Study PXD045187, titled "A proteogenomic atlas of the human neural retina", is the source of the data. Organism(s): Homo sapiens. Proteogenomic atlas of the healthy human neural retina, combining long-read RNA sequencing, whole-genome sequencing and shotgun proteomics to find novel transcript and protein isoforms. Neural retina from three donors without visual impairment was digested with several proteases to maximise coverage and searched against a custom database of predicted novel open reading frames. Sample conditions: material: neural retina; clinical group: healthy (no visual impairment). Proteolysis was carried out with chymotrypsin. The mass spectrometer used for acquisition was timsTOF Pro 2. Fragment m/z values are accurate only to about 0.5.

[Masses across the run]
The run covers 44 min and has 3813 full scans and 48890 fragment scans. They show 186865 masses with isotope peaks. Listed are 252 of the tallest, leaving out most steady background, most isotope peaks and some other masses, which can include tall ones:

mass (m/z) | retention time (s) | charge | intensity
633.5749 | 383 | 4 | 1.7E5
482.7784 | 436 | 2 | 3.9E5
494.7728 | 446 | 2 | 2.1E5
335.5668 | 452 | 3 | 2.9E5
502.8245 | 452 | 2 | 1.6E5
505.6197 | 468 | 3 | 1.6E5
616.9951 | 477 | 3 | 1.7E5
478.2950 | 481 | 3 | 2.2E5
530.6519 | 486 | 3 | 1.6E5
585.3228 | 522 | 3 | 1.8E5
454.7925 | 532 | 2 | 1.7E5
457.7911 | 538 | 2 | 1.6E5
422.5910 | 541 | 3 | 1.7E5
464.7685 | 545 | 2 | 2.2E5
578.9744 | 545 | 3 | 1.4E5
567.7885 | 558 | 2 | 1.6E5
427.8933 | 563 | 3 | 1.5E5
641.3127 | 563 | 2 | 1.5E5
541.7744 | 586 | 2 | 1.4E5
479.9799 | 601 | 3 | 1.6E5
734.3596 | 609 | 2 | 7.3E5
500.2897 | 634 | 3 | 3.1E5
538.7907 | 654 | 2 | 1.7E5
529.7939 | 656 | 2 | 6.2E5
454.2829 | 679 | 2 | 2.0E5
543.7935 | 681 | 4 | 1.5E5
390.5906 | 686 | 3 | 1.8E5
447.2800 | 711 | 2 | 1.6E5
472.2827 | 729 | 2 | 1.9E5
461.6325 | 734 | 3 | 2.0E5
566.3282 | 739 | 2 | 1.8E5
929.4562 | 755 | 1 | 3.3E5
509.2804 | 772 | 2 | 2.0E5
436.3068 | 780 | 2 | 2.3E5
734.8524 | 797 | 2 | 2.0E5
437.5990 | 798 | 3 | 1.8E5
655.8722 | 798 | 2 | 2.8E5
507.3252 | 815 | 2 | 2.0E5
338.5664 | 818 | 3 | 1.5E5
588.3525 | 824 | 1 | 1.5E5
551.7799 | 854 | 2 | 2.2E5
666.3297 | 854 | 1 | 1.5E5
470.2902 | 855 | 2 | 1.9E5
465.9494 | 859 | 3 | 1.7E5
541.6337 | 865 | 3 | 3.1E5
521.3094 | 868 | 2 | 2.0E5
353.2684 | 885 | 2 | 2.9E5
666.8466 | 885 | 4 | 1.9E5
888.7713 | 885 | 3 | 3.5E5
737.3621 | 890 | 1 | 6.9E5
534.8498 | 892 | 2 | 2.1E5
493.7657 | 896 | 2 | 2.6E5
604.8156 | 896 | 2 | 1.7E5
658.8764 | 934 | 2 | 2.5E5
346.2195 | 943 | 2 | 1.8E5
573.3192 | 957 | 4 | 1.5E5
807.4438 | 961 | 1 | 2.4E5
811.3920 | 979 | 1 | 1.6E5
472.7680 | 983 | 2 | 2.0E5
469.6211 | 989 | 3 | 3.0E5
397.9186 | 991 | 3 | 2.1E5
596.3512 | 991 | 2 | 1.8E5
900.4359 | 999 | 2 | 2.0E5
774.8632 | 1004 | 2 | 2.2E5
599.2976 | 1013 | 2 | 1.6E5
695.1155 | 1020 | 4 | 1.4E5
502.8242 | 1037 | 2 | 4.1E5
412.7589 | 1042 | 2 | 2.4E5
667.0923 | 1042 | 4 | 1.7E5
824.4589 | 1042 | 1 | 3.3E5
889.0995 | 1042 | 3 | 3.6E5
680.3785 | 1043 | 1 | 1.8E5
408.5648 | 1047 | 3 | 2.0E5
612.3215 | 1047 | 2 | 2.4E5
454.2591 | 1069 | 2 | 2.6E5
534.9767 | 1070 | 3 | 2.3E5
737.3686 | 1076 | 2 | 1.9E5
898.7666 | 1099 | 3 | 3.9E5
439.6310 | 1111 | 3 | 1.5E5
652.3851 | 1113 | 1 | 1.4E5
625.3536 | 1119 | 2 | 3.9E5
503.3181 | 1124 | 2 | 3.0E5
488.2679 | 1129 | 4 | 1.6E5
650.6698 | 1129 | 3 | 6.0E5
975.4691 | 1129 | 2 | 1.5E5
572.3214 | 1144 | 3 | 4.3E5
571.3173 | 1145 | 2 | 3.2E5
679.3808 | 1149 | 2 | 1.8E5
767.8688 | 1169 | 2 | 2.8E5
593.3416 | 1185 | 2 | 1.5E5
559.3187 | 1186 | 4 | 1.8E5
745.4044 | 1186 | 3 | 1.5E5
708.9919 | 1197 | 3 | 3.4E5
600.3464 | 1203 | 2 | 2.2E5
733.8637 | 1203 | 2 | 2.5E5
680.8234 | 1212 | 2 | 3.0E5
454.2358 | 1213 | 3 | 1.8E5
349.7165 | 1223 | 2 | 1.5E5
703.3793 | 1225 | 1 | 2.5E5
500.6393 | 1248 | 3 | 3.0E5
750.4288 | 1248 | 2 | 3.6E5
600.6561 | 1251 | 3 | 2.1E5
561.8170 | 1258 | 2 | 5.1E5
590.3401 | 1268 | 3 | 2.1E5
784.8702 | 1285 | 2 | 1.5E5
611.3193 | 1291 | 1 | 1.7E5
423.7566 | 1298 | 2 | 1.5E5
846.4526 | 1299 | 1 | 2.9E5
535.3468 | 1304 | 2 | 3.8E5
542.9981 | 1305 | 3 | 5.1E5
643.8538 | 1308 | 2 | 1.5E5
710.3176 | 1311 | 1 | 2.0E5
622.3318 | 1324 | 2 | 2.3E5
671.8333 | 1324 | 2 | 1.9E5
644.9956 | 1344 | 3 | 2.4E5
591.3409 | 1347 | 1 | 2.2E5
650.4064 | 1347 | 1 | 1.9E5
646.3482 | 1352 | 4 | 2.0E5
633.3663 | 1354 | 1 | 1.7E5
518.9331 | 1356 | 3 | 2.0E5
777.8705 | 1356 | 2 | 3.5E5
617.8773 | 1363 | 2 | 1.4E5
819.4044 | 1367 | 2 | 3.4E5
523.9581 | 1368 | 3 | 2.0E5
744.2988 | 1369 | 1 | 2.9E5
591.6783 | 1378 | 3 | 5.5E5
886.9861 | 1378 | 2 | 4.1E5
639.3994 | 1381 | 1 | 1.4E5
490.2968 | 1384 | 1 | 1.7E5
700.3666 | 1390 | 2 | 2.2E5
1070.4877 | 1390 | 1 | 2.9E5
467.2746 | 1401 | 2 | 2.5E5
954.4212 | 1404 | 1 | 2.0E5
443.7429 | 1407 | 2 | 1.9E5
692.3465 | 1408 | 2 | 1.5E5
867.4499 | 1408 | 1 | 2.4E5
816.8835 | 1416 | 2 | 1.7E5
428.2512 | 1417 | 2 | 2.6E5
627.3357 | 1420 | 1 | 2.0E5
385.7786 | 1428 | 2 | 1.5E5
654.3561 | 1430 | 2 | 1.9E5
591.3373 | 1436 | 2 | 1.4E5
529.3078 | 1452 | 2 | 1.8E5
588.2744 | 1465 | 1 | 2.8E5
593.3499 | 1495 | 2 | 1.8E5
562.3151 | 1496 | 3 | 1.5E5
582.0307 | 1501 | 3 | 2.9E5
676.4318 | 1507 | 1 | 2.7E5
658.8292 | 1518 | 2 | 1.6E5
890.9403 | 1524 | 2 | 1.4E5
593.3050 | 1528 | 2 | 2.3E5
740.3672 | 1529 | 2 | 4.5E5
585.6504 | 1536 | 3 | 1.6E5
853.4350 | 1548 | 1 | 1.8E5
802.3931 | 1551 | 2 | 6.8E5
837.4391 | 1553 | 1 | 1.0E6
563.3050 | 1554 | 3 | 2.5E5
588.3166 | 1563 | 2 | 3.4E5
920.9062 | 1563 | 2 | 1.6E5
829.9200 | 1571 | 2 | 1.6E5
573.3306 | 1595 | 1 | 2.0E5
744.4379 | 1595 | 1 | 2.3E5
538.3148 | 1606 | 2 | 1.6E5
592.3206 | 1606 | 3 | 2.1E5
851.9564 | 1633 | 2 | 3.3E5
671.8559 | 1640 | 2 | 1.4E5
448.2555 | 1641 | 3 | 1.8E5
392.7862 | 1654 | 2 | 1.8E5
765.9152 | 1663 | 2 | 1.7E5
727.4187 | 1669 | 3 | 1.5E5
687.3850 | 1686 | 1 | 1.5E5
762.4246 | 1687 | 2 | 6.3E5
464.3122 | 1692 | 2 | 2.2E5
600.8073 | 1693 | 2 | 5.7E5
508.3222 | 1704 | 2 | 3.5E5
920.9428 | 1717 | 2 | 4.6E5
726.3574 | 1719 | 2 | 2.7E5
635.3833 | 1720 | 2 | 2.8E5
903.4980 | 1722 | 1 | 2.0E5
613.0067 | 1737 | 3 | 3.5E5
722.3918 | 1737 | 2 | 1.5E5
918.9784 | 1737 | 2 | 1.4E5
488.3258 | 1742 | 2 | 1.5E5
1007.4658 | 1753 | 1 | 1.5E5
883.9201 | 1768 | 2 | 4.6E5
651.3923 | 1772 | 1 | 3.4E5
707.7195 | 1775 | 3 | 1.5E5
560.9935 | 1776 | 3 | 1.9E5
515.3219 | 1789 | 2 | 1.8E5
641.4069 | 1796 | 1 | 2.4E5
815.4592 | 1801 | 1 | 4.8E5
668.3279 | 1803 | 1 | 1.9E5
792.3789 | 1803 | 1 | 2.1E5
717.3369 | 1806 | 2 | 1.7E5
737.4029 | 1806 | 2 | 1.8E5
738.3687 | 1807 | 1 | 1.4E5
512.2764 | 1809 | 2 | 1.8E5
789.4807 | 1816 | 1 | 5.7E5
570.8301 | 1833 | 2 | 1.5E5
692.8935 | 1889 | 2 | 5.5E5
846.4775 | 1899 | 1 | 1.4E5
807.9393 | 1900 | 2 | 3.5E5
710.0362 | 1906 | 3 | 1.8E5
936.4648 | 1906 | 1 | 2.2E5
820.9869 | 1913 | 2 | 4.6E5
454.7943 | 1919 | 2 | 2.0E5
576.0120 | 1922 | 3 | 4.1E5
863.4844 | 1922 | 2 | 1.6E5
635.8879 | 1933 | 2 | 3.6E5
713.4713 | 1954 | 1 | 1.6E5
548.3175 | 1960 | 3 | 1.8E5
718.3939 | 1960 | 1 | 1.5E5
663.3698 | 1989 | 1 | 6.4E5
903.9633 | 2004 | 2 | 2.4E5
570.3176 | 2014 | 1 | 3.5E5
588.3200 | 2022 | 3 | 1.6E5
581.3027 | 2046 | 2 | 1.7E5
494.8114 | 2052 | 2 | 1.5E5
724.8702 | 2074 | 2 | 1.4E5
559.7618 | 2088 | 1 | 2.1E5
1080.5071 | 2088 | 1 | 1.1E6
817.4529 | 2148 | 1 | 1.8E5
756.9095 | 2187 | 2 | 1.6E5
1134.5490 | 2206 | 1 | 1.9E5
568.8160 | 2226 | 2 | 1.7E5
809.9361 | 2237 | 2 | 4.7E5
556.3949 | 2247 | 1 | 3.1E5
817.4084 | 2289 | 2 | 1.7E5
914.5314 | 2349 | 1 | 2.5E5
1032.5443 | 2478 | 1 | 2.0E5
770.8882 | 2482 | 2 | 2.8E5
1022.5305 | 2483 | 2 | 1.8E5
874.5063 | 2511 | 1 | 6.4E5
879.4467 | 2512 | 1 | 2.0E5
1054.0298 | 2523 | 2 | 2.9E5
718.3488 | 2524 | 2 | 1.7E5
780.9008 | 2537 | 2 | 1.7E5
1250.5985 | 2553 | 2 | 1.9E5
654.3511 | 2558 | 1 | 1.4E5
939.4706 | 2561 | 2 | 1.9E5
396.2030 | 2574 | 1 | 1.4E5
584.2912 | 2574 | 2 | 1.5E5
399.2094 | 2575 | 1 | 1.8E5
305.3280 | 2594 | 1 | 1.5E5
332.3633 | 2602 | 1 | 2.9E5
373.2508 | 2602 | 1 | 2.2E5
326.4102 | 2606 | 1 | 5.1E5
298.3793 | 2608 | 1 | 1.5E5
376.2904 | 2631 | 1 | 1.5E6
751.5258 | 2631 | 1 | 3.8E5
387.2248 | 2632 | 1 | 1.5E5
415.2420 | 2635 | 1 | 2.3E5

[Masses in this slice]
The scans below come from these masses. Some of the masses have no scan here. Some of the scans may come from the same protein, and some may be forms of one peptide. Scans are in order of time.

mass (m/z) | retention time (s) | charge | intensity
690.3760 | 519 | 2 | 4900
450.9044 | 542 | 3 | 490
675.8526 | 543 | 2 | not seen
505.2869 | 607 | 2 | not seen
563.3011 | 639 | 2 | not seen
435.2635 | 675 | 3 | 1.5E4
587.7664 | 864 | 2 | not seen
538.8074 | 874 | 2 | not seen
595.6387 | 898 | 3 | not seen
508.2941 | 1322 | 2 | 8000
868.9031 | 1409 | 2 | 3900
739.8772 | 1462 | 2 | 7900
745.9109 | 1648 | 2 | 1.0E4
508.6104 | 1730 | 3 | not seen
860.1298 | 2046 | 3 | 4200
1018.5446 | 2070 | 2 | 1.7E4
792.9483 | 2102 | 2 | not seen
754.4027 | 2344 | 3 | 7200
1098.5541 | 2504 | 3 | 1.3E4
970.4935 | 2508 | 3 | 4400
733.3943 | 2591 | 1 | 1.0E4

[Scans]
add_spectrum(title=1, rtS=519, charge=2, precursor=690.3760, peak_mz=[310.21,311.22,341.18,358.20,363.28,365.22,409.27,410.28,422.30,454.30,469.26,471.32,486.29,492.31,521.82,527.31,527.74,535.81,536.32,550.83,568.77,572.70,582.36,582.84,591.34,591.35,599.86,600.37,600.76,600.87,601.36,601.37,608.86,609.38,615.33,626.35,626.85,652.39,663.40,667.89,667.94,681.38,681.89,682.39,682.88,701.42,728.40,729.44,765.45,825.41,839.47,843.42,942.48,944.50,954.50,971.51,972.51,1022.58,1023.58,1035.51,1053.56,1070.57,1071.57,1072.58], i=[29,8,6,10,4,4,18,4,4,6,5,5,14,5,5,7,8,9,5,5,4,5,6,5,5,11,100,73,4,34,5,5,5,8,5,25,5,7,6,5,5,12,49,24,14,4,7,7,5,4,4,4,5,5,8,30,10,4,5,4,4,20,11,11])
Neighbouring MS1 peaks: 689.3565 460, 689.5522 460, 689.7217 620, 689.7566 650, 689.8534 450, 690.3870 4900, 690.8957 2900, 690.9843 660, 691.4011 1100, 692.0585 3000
Best hit: KNDKEIKDVKY (very high, 99%)
Source protein: Cell adhesion molecule 2 (CADM2, Q8N3J6)
Assignments: 599.86 b10^2+, 971.51 b8, 310.21 y2, 626.35 y10^2+, 1070.57 b9, 409.27 y3, 486.29 b4, 681.38 precursor-H2O^2+, 1071.57 b9 isotope, 972.51 b8 isotope, 358.20 b3, 535.81 b9^2+, 954.50 b8-NH3, 652.39 y5, 728.40 b6, 341.18 b3-NH3, 615.33 b5, 469.26 b4-NH3, 765.45 y6, 1022.58 y8, 1053.56 b9-NH3, 410.28 y3 isotope, 839.47 b7-NH3

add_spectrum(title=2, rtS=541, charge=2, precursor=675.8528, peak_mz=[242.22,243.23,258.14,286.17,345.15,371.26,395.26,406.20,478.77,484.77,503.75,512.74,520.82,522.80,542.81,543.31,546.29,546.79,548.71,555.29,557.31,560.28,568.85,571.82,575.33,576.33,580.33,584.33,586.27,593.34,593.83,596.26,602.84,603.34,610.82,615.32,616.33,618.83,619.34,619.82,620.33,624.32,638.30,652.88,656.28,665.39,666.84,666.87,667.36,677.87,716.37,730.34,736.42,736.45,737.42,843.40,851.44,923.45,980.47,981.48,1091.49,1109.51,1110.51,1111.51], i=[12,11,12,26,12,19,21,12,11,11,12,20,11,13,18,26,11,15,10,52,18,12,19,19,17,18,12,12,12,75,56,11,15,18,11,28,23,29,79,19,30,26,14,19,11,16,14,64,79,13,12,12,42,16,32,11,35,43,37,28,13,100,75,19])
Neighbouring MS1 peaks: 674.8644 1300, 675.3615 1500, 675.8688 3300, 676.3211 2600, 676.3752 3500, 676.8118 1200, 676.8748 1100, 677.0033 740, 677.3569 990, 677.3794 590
Best hit: LKEEDANRKTF (very high, 99%)
Source protein: Cell adhesion molecule 2 (CADM2, Q8N3J6)
Assignments: 1109.51 y9, 619.34 y10^2+, 593.34 b10^2+, 1110.51 y9 isotope, 666.87 precursor-H2O^2+, 555.29 y9^2+, 736.42 y6, 980.47 y8, 851.44 y7, 615.32 b5, 981.48 y8 isotope, 395.26 y3, 371.26 b3, 665.39 y5, 1091.49 y9-H2O, 242.22 b2

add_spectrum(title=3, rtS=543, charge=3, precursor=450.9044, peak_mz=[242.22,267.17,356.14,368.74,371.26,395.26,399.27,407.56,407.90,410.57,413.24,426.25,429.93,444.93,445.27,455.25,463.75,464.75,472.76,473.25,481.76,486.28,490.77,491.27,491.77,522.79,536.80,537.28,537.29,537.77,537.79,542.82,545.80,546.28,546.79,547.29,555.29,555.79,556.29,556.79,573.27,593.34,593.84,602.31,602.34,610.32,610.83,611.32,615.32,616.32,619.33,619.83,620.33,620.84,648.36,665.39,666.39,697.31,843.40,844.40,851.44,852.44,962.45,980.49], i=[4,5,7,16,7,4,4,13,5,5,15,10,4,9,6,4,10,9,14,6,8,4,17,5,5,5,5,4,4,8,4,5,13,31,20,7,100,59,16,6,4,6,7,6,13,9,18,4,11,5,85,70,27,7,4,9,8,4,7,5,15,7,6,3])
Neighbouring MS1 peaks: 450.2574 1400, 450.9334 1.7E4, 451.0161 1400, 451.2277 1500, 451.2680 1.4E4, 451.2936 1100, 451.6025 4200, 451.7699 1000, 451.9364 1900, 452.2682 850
The same neutral mass as scan 2, at another charge and at about the same time. Recurring here: that scan's b5, b10^2+, y3, y5, y7, y8, y9^2+ and y10^2+.
Best hit: LKEEDANRKTF (very high, 99%)
Source protein: Cell adhesion molecule 2 (CADM2, Q8N3J6)
Assignments: 555.29 y9^2+, 619.33 y10^2+, 546.28 y9-H2O^2+, 490.77 y8^2+, 368.74 y6^2+, 413.24 y10^3+, 851.44 y7, 615.32 b5, 426.25 y7^2+, 610.32 y10-H2O^2+, 665.39 y5, 444.93 precursor-H2O^3+, 852.44 y7 isotope, 371.26 b3, 593.34 b10^2+, 616.32 b5 isotope, 542.82 b9^2+, 267.17 y2, 242.22 b2, 395.26 y3, 980.49 y8

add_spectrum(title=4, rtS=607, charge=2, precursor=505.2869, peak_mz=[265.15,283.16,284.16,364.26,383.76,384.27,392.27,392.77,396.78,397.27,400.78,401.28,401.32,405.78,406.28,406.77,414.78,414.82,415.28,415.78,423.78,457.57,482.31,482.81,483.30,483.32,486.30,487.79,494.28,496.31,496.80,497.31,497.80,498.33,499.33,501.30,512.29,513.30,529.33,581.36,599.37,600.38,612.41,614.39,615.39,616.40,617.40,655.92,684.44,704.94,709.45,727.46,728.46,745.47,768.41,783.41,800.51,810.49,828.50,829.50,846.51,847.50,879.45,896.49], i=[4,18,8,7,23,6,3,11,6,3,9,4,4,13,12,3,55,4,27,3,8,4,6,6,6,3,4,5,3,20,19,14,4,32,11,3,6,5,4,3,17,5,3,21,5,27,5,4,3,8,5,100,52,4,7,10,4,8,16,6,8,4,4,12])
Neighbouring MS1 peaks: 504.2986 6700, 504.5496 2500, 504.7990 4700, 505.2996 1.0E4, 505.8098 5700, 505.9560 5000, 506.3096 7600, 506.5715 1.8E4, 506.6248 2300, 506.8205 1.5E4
Best hit: ILRDTKTY (very high, 99%)
Source protein: Alpha-1-acid glycoprotein 1 (ORM1, P02763)
Assignments: 727.46 b6, 414.78 b7^2+, 728.46 b6 isotope, 498.33 b4, 496.31 precursor-H2O^2+, 283.16 y2, 599.37 b5, 828.50 b7, 896.49 y7, 499.33 b4 isotope, 783.41 y6, 810.49 b7-H2O, 512.29 y4, 829.50 b7 isotope, 600.38 b5 isotope, 709.45 b6-H2O, 265.15 y2-H2O, 800.51 a7, 879.45 y7-NH3, 494.28 y4-H2O, 581.36 b5-H2O

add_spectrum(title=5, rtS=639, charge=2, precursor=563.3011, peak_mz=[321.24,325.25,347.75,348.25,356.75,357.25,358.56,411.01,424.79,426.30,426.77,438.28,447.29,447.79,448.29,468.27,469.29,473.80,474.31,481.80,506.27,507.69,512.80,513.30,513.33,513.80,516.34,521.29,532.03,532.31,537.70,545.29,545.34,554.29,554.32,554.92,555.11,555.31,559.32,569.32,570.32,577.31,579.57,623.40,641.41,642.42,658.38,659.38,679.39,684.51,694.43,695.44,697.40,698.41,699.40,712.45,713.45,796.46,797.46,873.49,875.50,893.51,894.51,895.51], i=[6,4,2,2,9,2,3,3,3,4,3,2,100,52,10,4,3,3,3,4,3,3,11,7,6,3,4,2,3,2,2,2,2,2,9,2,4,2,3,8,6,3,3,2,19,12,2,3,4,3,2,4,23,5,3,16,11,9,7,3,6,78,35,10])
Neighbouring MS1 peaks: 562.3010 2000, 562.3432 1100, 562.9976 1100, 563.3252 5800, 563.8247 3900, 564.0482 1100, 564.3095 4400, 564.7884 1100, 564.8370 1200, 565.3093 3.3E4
Best hit: TMPVKTSKAY (very high, 99%)
Source protein: Cell adhesion molecule 2 (CADM2, Q8N3J6)
Assignments: 447.29 y8^2+, 893.51 y8, 894.51 y8 isotope, 697.40 y6, 641.41 b6-NH3, 512.80 y9^2+, 796.46 y7, 554.32 precursor-H2O^2+, 569.32 y5, 875.50 y8-H2O, 698.41 y6 isotope, 468.27 y4, 679.39 y6-H2O, 873.49 b8, 658.38 b6

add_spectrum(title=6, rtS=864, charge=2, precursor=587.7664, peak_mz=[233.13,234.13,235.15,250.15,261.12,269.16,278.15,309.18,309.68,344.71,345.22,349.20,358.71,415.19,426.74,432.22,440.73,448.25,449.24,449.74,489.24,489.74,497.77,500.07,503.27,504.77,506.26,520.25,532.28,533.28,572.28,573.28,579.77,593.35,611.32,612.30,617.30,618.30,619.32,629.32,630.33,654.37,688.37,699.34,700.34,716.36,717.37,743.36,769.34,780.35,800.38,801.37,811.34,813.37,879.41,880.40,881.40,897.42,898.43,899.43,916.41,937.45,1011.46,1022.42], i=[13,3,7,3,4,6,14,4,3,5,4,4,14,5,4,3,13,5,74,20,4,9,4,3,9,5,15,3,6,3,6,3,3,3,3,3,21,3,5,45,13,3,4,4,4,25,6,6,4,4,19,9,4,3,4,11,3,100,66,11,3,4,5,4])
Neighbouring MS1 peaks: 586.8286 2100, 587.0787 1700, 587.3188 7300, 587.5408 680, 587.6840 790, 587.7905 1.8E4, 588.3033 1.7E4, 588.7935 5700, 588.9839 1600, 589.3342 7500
Best hit: YNPGNPHNVY (very high, 99%)
Source protein: WW domain-binding protein 2 (WBP2, Q969T9)
Assignments: 897.42 y8, 449.24 y8^2+, 898.43 y8 isotope, 629.32 y5, 800.38 y7, 506.26 y9^2+, 278.15 b2, 630.33 y5 isotope, 880.40 y8-NH3, 801.37 y7 isotope, 743.36 y6, 532.28 y4, 1011.46 y9, 415.19 b4-NH3, 780.35 b7, 261.12 b2-NH3, 879.41 y8-H2O, 611.32 y5-H2O, 612.30 y5-NH3, 432.22 b4, 250.15 a2, 881.40 y8-NH3 isotope

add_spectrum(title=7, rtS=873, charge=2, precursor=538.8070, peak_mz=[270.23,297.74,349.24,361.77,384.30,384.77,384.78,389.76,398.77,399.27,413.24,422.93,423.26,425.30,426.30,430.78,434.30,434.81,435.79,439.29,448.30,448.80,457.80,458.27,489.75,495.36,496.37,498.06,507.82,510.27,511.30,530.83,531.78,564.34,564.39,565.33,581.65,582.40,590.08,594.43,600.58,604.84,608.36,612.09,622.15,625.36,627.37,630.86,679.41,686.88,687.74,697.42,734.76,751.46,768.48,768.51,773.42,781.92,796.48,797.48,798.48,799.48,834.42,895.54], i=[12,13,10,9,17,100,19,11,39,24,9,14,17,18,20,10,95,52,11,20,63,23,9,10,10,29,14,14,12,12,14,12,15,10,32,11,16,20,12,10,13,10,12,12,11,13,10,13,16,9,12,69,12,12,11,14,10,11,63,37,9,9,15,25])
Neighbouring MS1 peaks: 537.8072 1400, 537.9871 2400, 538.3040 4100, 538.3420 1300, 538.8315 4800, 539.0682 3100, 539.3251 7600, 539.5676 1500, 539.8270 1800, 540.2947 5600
Best hit: RIPKSDVVY (moderate, 80%)
Source protein: Alpha-1-acid glycoprotein 1 (ORM1, P02763), if the peptide is right
Assignments: 697.42 b6, 448.30 b8^2+, 796.48 b7, 398.77 b7^2+, 797.48 b7 isotope, 564.39 b5-H2O, 495.36 b4 or y4, 895.54 b8, 582.40 b5 or y5, 679.41 b6-H2O, 270.23 b2, 349.24 b3-H2O

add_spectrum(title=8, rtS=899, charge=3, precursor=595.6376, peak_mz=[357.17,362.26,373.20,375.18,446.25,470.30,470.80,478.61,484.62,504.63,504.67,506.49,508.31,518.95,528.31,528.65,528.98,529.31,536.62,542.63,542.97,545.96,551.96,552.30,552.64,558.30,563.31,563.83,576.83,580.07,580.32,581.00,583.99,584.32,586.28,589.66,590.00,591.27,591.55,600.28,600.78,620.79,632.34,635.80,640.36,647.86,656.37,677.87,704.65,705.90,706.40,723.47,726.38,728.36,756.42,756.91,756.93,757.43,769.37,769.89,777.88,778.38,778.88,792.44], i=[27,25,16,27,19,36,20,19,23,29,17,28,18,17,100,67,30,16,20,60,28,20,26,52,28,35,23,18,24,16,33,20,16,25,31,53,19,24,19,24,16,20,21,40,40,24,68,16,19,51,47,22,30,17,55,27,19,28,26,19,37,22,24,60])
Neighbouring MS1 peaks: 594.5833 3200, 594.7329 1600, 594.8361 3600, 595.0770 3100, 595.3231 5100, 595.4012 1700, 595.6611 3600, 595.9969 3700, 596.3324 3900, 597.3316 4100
Best hit: SDATVEKDESHAGKVVL (very high, 99%)
Source protein: Protein FAM50A (FAM50A, Q14320)
Assignments: 656.37 y12^2+, 528.65 y15^3+, 756.42 y14^2+, 589.66 precursor-H2O^3+, 705.90 y13^2+, 635.80 b12^2+, 777.88 b15^2+, 470.30 y9^2+, 586.28 y6, 375.18 b4, 600.28 b11^2+, 723.47 y7, 728.36 b14^2+

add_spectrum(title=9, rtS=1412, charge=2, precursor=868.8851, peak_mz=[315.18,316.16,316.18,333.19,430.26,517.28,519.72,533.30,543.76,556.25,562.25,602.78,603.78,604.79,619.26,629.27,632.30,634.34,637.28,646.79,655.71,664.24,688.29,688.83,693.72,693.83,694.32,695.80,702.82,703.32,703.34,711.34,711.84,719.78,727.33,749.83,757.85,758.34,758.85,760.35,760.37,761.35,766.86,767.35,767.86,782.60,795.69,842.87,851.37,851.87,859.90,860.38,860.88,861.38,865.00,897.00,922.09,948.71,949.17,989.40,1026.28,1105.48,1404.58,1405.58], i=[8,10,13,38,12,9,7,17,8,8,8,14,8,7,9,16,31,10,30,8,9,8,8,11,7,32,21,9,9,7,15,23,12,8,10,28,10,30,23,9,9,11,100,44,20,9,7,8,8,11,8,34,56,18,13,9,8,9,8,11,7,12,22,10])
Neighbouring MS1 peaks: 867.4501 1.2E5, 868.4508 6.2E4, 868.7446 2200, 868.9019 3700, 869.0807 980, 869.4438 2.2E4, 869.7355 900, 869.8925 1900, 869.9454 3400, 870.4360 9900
Best hit: TC[Carbamidomethyl]RVDQNDNTSLQW (very high, 99%)
Source protein: Cell adhesion molecule 2 (CADM2, Q8N3J6)
Assignments: 766.86 b13^2+, 333.19 y2, 632.30 b5, 1404.58 b12, 533.30 y4, 602.78 b10^2+, 316.18 y2-NH3, 1105.48 y9, 989.40 b8, 1405.58 b12 isotope, 634.34 y5, 702.82 b12^2+, 760.35 b6, 517.28 b4, 859.90 precursor-H2O^2+, 315.18 y2-H2O

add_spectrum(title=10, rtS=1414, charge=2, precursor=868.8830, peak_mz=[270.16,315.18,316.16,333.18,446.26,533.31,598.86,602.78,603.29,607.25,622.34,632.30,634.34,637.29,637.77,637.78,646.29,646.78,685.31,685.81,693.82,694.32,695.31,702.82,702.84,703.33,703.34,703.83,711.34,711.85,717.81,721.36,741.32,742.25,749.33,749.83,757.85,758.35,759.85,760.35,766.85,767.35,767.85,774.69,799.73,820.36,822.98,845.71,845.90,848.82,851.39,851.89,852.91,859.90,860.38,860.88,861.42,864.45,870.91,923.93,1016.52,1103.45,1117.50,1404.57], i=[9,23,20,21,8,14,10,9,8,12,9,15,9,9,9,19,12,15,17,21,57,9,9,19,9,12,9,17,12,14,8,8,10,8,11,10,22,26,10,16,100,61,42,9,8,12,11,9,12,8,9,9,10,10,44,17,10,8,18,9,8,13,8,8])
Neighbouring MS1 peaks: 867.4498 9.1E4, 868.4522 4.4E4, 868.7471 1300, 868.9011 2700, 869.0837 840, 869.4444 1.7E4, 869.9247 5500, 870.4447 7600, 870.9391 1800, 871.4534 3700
The same precursor as scan 9 and at about the same time. Recurring here: that scan's b5, b6, b12, b13^2+, y2, y4 and y5.
Best hit: TC[Carbamidomethyl]RVDQNDNTSLQW (very high, 99%)
Source protein: Cell adhesion molecule 2 (CADM2, Q8N3J6)
Assignments: 766.85 b13^2+, 693.82 b12-H2O^2+, 860.38 precursor-H2O^2+, 315.18 y2-H2O, 333.18 y2, 760.35 b6, 632.30 b5, 533.31 y4, 1103.45 b9, 634.34 y5, 446.26 y3, 1404.57 b12

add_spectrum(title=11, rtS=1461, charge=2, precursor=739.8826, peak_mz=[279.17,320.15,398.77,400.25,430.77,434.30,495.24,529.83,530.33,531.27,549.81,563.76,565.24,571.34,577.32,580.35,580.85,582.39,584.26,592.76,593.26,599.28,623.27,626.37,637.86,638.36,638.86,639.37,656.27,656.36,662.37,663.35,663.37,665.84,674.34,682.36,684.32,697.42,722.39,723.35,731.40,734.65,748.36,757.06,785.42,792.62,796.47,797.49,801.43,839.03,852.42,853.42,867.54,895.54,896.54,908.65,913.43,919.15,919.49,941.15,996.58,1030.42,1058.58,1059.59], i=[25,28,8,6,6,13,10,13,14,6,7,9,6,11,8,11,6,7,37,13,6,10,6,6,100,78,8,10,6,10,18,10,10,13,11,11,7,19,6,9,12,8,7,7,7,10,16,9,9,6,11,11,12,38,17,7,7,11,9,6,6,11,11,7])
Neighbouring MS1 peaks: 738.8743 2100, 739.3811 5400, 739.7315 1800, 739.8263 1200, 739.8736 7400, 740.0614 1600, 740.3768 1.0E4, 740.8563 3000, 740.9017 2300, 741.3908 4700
Best hit: RIPKSDVVYTDW (very high, 99%)
Source protein: Alpha-1-acid glycoprotein 1 (ORM1, P02763)
Assignments: 637.86 b11^2+, 895.54 b8, 584.26 y4, 320.15 y2, 697.42 b6, 896.54 b8 isotope, 796.47 b7, 529.83 b9^2+, 867.54 a8, 580.35 b10^2+, 1058.58 b9, 495.24 b4, 797.49 b7 isotope, 398.77 b7^2+, 582.39 b5, 1059.59 b9 isotope, 565.24 b5-NH3

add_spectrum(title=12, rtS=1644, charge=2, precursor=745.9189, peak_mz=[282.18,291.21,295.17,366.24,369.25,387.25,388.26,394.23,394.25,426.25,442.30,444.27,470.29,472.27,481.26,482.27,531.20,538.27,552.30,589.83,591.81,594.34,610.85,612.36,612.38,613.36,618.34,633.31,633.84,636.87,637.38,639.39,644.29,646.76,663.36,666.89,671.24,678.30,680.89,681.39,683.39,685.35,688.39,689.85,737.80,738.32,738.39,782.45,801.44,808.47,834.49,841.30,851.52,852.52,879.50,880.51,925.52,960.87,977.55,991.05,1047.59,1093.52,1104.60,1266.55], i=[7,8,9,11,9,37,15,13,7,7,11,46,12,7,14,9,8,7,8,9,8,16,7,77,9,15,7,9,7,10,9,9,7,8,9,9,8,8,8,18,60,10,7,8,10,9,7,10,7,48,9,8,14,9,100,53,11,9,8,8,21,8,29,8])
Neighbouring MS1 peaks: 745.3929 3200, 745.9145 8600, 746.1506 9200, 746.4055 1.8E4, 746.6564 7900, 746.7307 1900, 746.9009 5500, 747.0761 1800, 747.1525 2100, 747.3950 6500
Best hit: ARELPAAVAPAGPASL (high, 90%)
Source protein: 6-phosphogluconolactonase (PGLS, O95336)
Assignments: 879.50 b9, 612.36 y7, 683.39 y8, 880.51 b9 isotope, 808.47 b8, 444.27 y5, 387.25 y4, 1104.60 b12, 1047.59 b11, 681.39 a7, 594.34 y7-H2O, 851.52 a9, 470.29 b4, 442.30 a4, 636.87 b14^2+, 782.45 y9, 369.25 y4-H2O, 426.25 y5-H2O

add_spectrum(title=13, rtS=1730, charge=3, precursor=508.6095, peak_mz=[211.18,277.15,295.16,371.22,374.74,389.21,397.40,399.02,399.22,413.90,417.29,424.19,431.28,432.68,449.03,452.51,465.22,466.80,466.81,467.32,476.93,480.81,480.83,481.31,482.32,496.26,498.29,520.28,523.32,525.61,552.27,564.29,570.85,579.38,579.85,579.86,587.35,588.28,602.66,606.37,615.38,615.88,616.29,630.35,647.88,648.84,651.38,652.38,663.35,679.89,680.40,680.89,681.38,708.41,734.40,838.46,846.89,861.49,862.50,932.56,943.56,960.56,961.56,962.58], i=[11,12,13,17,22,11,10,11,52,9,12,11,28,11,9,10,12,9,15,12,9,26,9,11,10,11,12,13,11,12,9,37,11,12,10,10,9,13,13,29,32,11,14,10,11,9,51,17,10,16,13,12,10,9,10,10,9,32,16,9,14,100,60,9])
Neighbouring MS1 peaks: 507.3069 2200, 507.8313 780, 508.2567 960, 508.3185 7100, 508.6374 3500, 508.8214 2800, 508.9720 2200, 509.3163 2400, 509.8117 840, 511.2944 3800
Best hit: GKHGGTIPIVPTAEF (very high, 99%)
Source protein: Glutamate dehydrogenase 1, mitochondrial (GLUD1, P00367) (or a close relative)
Assignments: 960.56 b10, 961.56 b10 isotope, 651.38 b7, 564.29 y5, 861.49 b9, 615.38 b13^2+, 431.28 b9^2+, 480.81 b10^2+, 374.74 b8^2+, 652.38 b7 isotope, 862.50 b9 isotope, 679.89 b14^2+, 295.16 y2, 520.28 b6-H2O or b11-H2O^2+, 467.32 y4, 277.15 y2-H2O, 579.86 b12^2+, 663.35 y6, 734.40 y14^2+

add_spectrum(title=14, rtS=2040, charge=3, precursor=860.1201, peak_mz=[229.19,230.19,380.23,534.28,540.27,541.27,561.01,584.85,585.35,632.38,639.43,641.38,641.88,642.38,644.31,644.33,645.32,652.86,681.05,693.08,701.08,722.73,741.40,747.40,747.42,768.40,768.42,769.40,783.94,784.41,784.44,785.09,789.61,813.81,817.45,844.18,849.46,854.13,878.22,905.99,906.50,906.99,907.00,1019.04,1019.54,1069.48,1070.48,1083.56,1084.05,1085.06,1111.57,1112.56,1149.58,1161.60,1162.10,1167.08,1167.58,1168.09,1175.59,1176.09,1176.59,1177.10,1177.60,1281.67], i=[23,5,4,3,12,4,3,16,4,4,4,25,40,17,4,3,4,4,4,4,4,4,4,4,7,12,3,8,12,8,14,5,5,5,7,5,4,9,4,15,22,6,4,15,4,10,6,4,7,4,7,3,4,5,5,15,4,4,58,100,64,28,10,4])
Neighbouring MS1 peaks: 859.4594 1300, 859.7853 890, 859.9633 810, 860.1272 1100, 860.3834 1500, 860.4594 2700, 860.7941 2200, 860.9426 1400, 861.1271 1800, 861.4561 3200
Best hit: EIHYTPSVKIIPSTPFPQEGQPL (very high, 99%)
Source protein: Cell adhesion molecule 2 (CADM2, Q8N3J6)
Assignments: 1176.09 b21^2+, 641.38 b11^2+, 229.19 y2, 584.85 b10^2+, 1167.08 b21-NH3^2+ or b21-H2O^2+, 905.99 b16^2+, 1019.04 y19^2+ or b18^2+, 768.40 y7, 783.94 b14^2+, 854.13 precursor-H2O^3+, 1111.57 b20^2+, 380.23 b3, 741.40 b6, 644.31 b5, 1281.67 b11

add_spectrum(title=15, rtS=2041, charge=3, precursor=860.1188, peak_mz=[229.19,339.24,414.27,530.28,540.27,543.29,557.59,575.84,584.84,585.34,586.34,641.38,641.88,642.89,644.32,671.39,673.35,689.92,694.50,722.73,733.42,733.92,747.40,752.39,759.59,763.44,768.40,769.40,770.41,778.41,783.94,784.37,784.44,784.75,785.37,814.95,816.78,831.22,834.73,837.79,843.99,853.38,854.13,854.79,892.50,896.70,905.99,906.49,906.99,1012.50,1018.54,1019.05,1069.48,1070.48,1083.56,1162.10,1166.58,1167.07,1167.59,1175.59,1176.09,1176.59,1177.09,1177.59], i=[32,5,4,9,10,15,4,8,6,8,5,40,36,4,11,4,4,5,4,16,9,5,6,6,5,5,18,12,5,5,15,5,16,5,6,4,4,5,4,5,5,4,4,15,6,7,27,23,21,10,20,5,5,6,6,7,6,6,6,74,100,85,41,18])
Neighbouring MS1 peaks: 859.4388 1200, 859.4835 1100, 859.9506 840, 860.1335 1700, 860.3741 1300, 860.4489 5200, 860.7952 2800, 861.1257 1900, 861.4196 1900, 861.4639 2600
Same precursor as scan 14 and at about the same time. Recurring here: scan 14's b5, b10^2+, b11^2+, b14^2+, b16^2+, b21^2+, y2 and y7.
Best hit: EIHYTPSVKIIPSTPFPQEGQPL (very high, 99%)
Source protein: Cell adhesion molecule 2 (CADM2, Q8N3J6)
Assignments: 1176.09 b21^2+, 641.38 b11^2+, 229.19 y2, 905.99 b16^2+, 1018.54 y19^2+ or b18^2+, 768.40 y7, 722.73 b19^3+, 783.94 b14^2+, 543.29 y5 or b4, 644.32 b5, 1012.50 y9, 733.42 b13^2+, 584.84 b10^2+, 339.24 y3-H2O, 689.92 b12^2+, 671.39 y6, 414.27 y4

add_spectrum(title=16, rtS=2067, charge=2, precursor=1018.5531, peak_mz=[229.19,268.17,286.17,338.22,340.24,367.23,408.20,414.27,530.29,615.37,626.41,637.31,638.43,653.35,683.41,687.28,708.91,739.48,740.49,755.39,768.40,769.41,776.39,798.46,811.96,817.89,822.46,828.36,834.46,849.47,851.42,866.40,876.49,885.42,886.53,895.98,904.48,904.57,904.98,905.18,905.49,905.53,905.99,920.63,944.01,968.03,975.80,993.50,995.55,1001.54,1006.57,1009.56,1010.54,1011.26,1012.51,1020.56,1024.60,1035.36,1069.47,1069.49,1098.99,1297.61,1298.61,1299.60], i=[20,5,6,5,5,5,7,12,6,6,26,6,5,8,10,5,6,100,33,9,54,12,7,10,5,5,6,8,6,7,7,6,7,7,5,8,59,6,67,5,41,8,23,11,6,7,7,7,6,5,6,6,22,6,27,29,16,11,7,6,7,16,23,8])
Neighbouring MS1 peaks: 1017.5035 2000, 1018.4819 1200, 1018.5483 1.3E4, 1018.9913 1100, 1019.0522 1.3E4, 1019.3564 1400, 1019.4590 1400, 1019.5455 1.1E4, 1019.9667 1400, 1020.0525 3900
Relative to scan 15, this peptide measures about 542.24 Da lighter. Recurring here: that scan's y2, y4, y7 and y9. Moved by the same mass, divided by the ion's charge: that scan's b21^2+ to 904.48 (b17^2+ here).
Best hit: TPSVKIIPSTPFPQEGQPL (very high, 99%)
Source protein: Cell adhesion molecule 2 (CADM2, Q8N3J6)
Assignments: 739.48 b7, 904.48 b17^2+, 768.40 y7, 740.49 b7 isotope, 1012.51 y9, 626.41 b6, 1010.54 precursor-NH3^2+, 229.19 y2, 1024.60 b10, 1297.61 y12, 769.41 y7 isotope, 414.27 y4, 683.41 b13^2+, 653.35 y6-H2O, 905.53 b9-H2O, 968.03 y18^2+, 1006.57 b10-H2O, 286.17 b3, 995.55 y9-NH3, 1009.56 precursor-H2O^2+, 367.23 b4-H2O, 268.17 b3-H2O, 340.24 y3-NH3

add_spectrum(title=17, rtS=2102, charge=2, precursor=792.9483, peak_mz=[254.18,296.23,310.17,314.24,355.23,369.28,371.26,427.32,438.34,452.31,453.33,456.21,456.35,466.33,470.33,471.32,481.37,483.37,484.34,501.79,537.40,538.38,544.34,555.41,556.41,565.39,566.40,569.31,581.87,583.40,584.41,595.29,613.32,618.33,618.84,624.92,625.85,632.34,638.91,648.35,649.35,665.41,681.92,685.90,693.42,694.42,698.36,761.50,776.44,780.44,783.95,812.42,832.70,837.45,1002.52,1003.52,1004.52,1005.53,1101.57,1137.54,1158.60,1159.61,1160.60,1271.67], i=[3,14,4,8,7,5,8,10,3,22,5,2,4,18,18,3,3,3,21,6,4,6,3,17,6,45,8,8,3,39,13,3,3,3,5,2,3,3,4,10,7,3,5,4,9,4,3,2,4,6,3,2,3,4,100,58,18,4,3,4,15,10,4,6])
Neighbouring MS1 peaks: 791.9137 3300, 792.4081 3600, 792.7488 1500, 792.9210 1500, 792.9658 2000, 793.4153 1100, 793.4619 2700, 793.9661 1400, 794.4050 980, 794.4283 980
Best hit: LTVLGVPEKPQISGF (very high, 99%)
Source protein: Cell adhesion molecule 2 (CADM2, Q8N3J6)
Assignments: 1002.52 y9, 1003.52 y9 isotope, 565.39 b6-H2O, 583.40 b6, 484.34 b5, 466.33 b5-H2O, 555.41 a6, 1158.60 y11, 296.23 b3-H2O, 584.41 b6 isotope, 648.35 y6, 1159.61 y11 isotope, 427.32 b4, 566.40 b6-H2O isotope, 314.24 b3, 501.79 y9^2+, 1271.67 y12, 685.90 y13^2+, 456.35 a5, 776.44 y7, 310.17 y3, 783.95 precursor-H2O^2+, 1101.57 y10

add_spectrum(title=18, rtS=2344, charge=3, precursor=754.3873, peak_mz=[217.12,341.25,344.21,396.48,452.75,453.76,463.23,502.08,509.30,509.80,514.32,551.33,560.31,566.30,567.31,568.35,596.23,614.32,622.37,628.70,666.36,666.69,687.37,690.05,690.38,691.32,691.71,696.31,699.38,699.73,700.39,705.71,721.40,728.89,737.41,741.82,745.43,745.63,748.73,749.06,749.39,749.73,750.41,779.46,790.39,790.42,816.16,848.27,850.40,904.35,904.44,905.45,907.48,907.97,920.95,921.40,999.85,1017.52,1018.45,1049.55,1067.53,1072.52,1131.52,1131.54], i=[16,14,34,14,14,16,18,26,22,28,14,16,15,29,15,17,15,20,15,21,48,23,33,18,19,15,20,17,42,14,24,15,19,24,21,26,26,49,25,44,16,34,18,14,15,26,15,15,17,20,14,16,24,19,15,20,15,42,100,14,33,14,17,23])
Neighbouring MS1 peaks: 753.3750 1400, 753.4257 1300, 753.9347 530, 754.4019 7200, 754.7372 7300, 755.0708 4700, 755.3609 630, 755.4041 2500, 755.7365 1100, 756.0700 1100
Best hit: KGFDQTINLILDESHERVF (very high, 99%)
Source protein: U6 snRNA-associated Sm-like protein LSm8 (LSM8, O95777)
Assignments: 1018.45 y8, 666.36 b17^3+, 699.38 b18^3+, 1017.52 b9, 344.21 y5^2+, 687.37 y5, 1067.53 y18^2+, 566.30 y9^2+ or b10^2+, 790.42 b7, 748.73 precursor-H2O^3+, 907.48 y15^2+, 1131.54 y9, 509.30 b9^2+, 622.37 b11^2+, 920.95 b16^2+, 904.44 b8

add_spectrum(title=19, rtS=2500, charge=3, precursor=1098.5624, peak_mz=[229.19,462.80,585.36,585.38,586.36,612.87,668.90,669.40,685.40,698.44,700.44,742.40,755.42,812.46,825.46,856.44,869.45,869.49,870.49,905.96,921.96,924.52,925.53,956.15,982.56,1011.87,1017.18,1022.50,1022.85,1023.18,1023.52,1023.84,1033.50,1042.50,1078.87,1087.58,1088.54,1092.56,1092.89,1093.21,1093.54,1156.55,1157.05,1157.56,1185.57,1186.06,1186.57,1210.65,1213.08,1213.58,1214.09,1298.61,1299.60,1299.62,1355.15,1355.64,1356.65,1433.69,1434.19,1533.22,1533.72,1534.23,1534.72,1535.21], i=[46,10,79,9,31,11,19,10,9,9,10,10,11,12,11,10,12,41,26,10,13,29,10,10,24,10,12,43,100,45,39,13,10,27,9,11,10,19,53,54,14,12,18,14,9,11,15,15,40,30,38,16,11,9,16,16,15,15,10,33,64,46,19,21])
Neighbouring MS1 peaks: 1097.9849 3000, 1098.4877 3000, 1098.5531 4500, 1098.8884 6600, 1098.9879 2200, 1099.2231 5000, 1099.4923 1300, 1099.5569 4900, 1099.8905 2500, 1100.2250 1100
Best hit: IVRGDNVAVIGEIDEETDSALDLGNIRAEPL (high, 90%)
Source protein: U6 snRNA-associated Sm-like protein LSm8 (LSM8, O95777)
Assignments: 1022.85 b29^3+, 585.36 y5, 1533.72 b29^2+, 1092.89 precursor-H2O^3+, 229.19 y2, 869.49 y8, 1213.08 b23^2+, 924.52 b9, 1042.50 b20^2+, 870.49 y8 isotope, 982.56 y9, 668.90 b13^2+, 1157.05 b22^2+, 1355.15 b26^2+, 1298.61 b25^2+, 1210.65 y11, 1433.69 b27^2+ or b14-H2O, 921.96 y17^2+, 812.46 y7, 825.46 b8, 1186.06 y22^2+, 956.15 b27^3+, 462.80 b9^2+, 742.40 y14^2+, 925.53 b9 isotope, 1033.50 b20-H2O^2+, 905.96 b17^2+, 698.44 y6

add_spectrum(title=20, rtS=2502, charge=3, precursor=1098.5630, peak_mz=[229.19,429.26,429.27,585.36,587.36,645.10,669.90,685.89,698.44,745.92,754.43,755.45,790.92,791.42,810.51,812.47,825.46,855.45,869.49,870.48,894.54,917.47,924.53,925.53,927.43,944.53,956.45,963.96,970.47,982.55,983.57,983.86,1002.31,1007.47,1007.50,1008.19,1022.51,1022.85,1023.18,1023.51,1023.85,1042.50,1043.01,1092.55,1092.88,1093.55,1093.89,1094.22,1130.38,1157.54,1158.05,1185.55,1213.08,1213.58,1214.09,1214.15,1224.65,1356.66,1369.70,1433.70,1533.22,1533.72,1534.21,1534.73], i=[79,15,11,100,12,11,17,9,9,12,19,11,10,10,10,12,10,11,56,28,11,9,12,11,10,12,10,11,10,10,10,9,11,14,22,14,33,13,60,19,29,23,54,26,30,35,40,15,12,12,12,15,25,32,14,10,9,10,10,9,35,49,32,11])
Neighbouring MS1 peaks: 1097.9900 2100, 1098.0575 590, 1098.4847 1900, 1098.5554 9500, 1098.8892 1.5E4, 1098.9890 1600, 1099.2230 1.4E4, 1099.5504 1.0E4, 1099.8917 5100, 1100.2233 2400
The same precursor as scan 19 and at about the same time. Shared peaks include that scan's b29^2+, b29^3+, y2, y5, y6, y7, y8 and y9.
Best hit: IVRGDNVAVIGEIDEETDSALDLGNIRAEPL (very high, 99%)
Source protein: U6 snRNA-associated Sm-like protein LSm8 (LSM8, O95777)
Assignments: 585.36 y5, 229.19 y2, 869.49 y8, 1043.01 b20^2+, 1533.72 b29^2+, 1022.51 b29^3+, 1213.58 b23^2+, 1092.88 precursor-H2O^3+, 870.48 y8 isotope, 754.43 b7, 1185.55 y22^2+, 429.26 y4, 1007.47 b19^2+, 812.47 y7, 924.53 b9, 855.45 b16^2+, 755.45 b7 isotope, 963.96 b18^2+, 790.92 b15^2+, 982.55 y9, 825.46 b8, 970.47 y18-H2O^2+, 698.44 y6, 1433.70 b27^2+ or b14-H2O

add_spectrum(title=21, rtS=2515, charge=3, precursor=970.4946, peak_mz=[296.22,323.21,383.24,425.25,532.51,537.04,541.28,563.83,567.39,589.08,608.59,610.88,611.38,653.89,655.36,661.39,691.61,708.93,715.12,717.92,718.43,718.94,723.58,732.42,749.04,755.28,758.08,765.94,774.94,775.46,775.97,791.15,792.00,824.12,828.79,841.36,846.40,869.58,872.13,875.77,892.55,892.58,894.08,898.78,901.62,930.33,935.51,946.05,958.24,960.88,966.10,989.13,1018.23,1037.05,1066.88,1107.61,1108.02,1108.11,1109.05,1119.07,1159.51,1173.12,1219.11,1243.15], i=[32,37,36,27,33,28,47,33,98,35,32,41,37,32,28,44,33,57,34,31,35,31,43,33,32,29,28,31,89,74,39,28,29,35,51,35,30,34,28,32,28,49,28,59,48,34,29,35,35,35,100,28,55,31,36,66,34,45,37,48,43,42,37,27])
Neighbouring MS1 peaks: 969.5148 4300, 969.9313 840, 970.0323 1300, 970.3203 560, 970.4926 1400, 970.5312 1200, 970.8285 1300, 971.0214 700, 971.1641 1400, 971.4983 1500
Best hit: SRLPIPESQVITINPELPVEEAAEDY (high, 90%)
Source protein: 6-phosphogluconolactonase (PGLS, O95336)
Assignments: 567.39 b5, 774.94 b14^2+, 1107.61 b10 or b20^2+, 661.39 b12^2+, 610.88 b11^2+, 717.92 b13^2+, 935.51 b17-H2O^2+, 1243.15 b23^2+

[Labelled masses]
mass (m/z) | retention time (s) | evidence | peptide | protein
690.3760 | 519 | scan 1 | KNDKEIKDVKY | CADM2
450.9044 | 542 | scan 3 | LKEEDANRKTF | CADM2
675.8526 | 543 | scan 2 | LKEEDANRKTF | CADM2
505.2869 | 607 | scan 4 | ILRDTKTY | ORM1
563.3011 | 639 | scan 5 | TMPVKTSKAY | CADM2
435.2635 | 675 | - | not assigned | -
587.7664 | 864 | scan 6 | YNPGNPHNVY | WBP2
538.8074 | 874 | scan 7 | RIPKSDVVY (uncertain) | ORM1, if the peptide is right
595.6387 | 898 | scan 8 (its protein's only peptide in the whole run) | SDATVEKDESHAGKVVL | FAM50A (rests on one peptide)
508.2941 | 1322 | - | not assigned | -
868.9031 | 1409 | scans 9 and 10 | TC[Carbamidomethyl]RVDQNDNTSLQW | CADM2
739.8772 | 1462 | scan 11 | RIPKSDVVYTDW | ORM1
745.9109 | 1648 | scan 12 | ARELPAAVAPAGPASL | PGLS
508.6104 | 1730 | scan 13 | GKHGGTIPIVPTAEF | GLUD1 (or a close relative)
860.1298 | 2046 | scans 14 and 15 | EIHYTPSVKIIPSTPFPQEGQPL | CADM2
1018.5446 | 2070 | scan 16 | TPSVKIIPSTPFPQEGQPL | CADM2
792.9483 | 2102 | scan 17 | LTVLGVPEKPQISGF | CADM2
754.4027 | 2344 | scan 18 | KGFDQTINLILDESHERVF | LSM8
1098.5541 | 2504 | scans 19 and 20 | IVRGDNVAVIGEIDEETDSALDLGNIRAEPL | LSM8
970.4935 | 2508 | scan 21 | SRLPIPESQVITINPELPVEEAAEDY | PGLS
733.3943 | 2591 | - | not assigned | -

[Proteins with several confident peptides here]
- Scans 1, 2, 3, 5, 9, 10, 14, 15, 16 and 17: 7 peptides of Cell adhesion molecule 2 (CADM2, Q8N3J6). These scans cover residues 43-56, 108-132, 161-182 and 222-244 of its 435 residues.
- Scans 4 and 11: 2 peptides of Alpha-1-acid glycoprotein 1 (ORM1, P02763). These scans cover residues 121-128 and 167-178 of its 201 residues. Scan 7 may belong here too.
- Scans 12 and 21: 2 peptides of 6-phosphogluconolactonase (PGLS, O95336). These scans cover residues 55-70 and 101-126 of its 258 residues.
- Scans 18, 19 and 20: 2 peptides of U6 snRNA-associated Sm-like protein LSm8 (LSM8, O95777). These scans cover residues 28-46 and 61-91 of its 96 residues.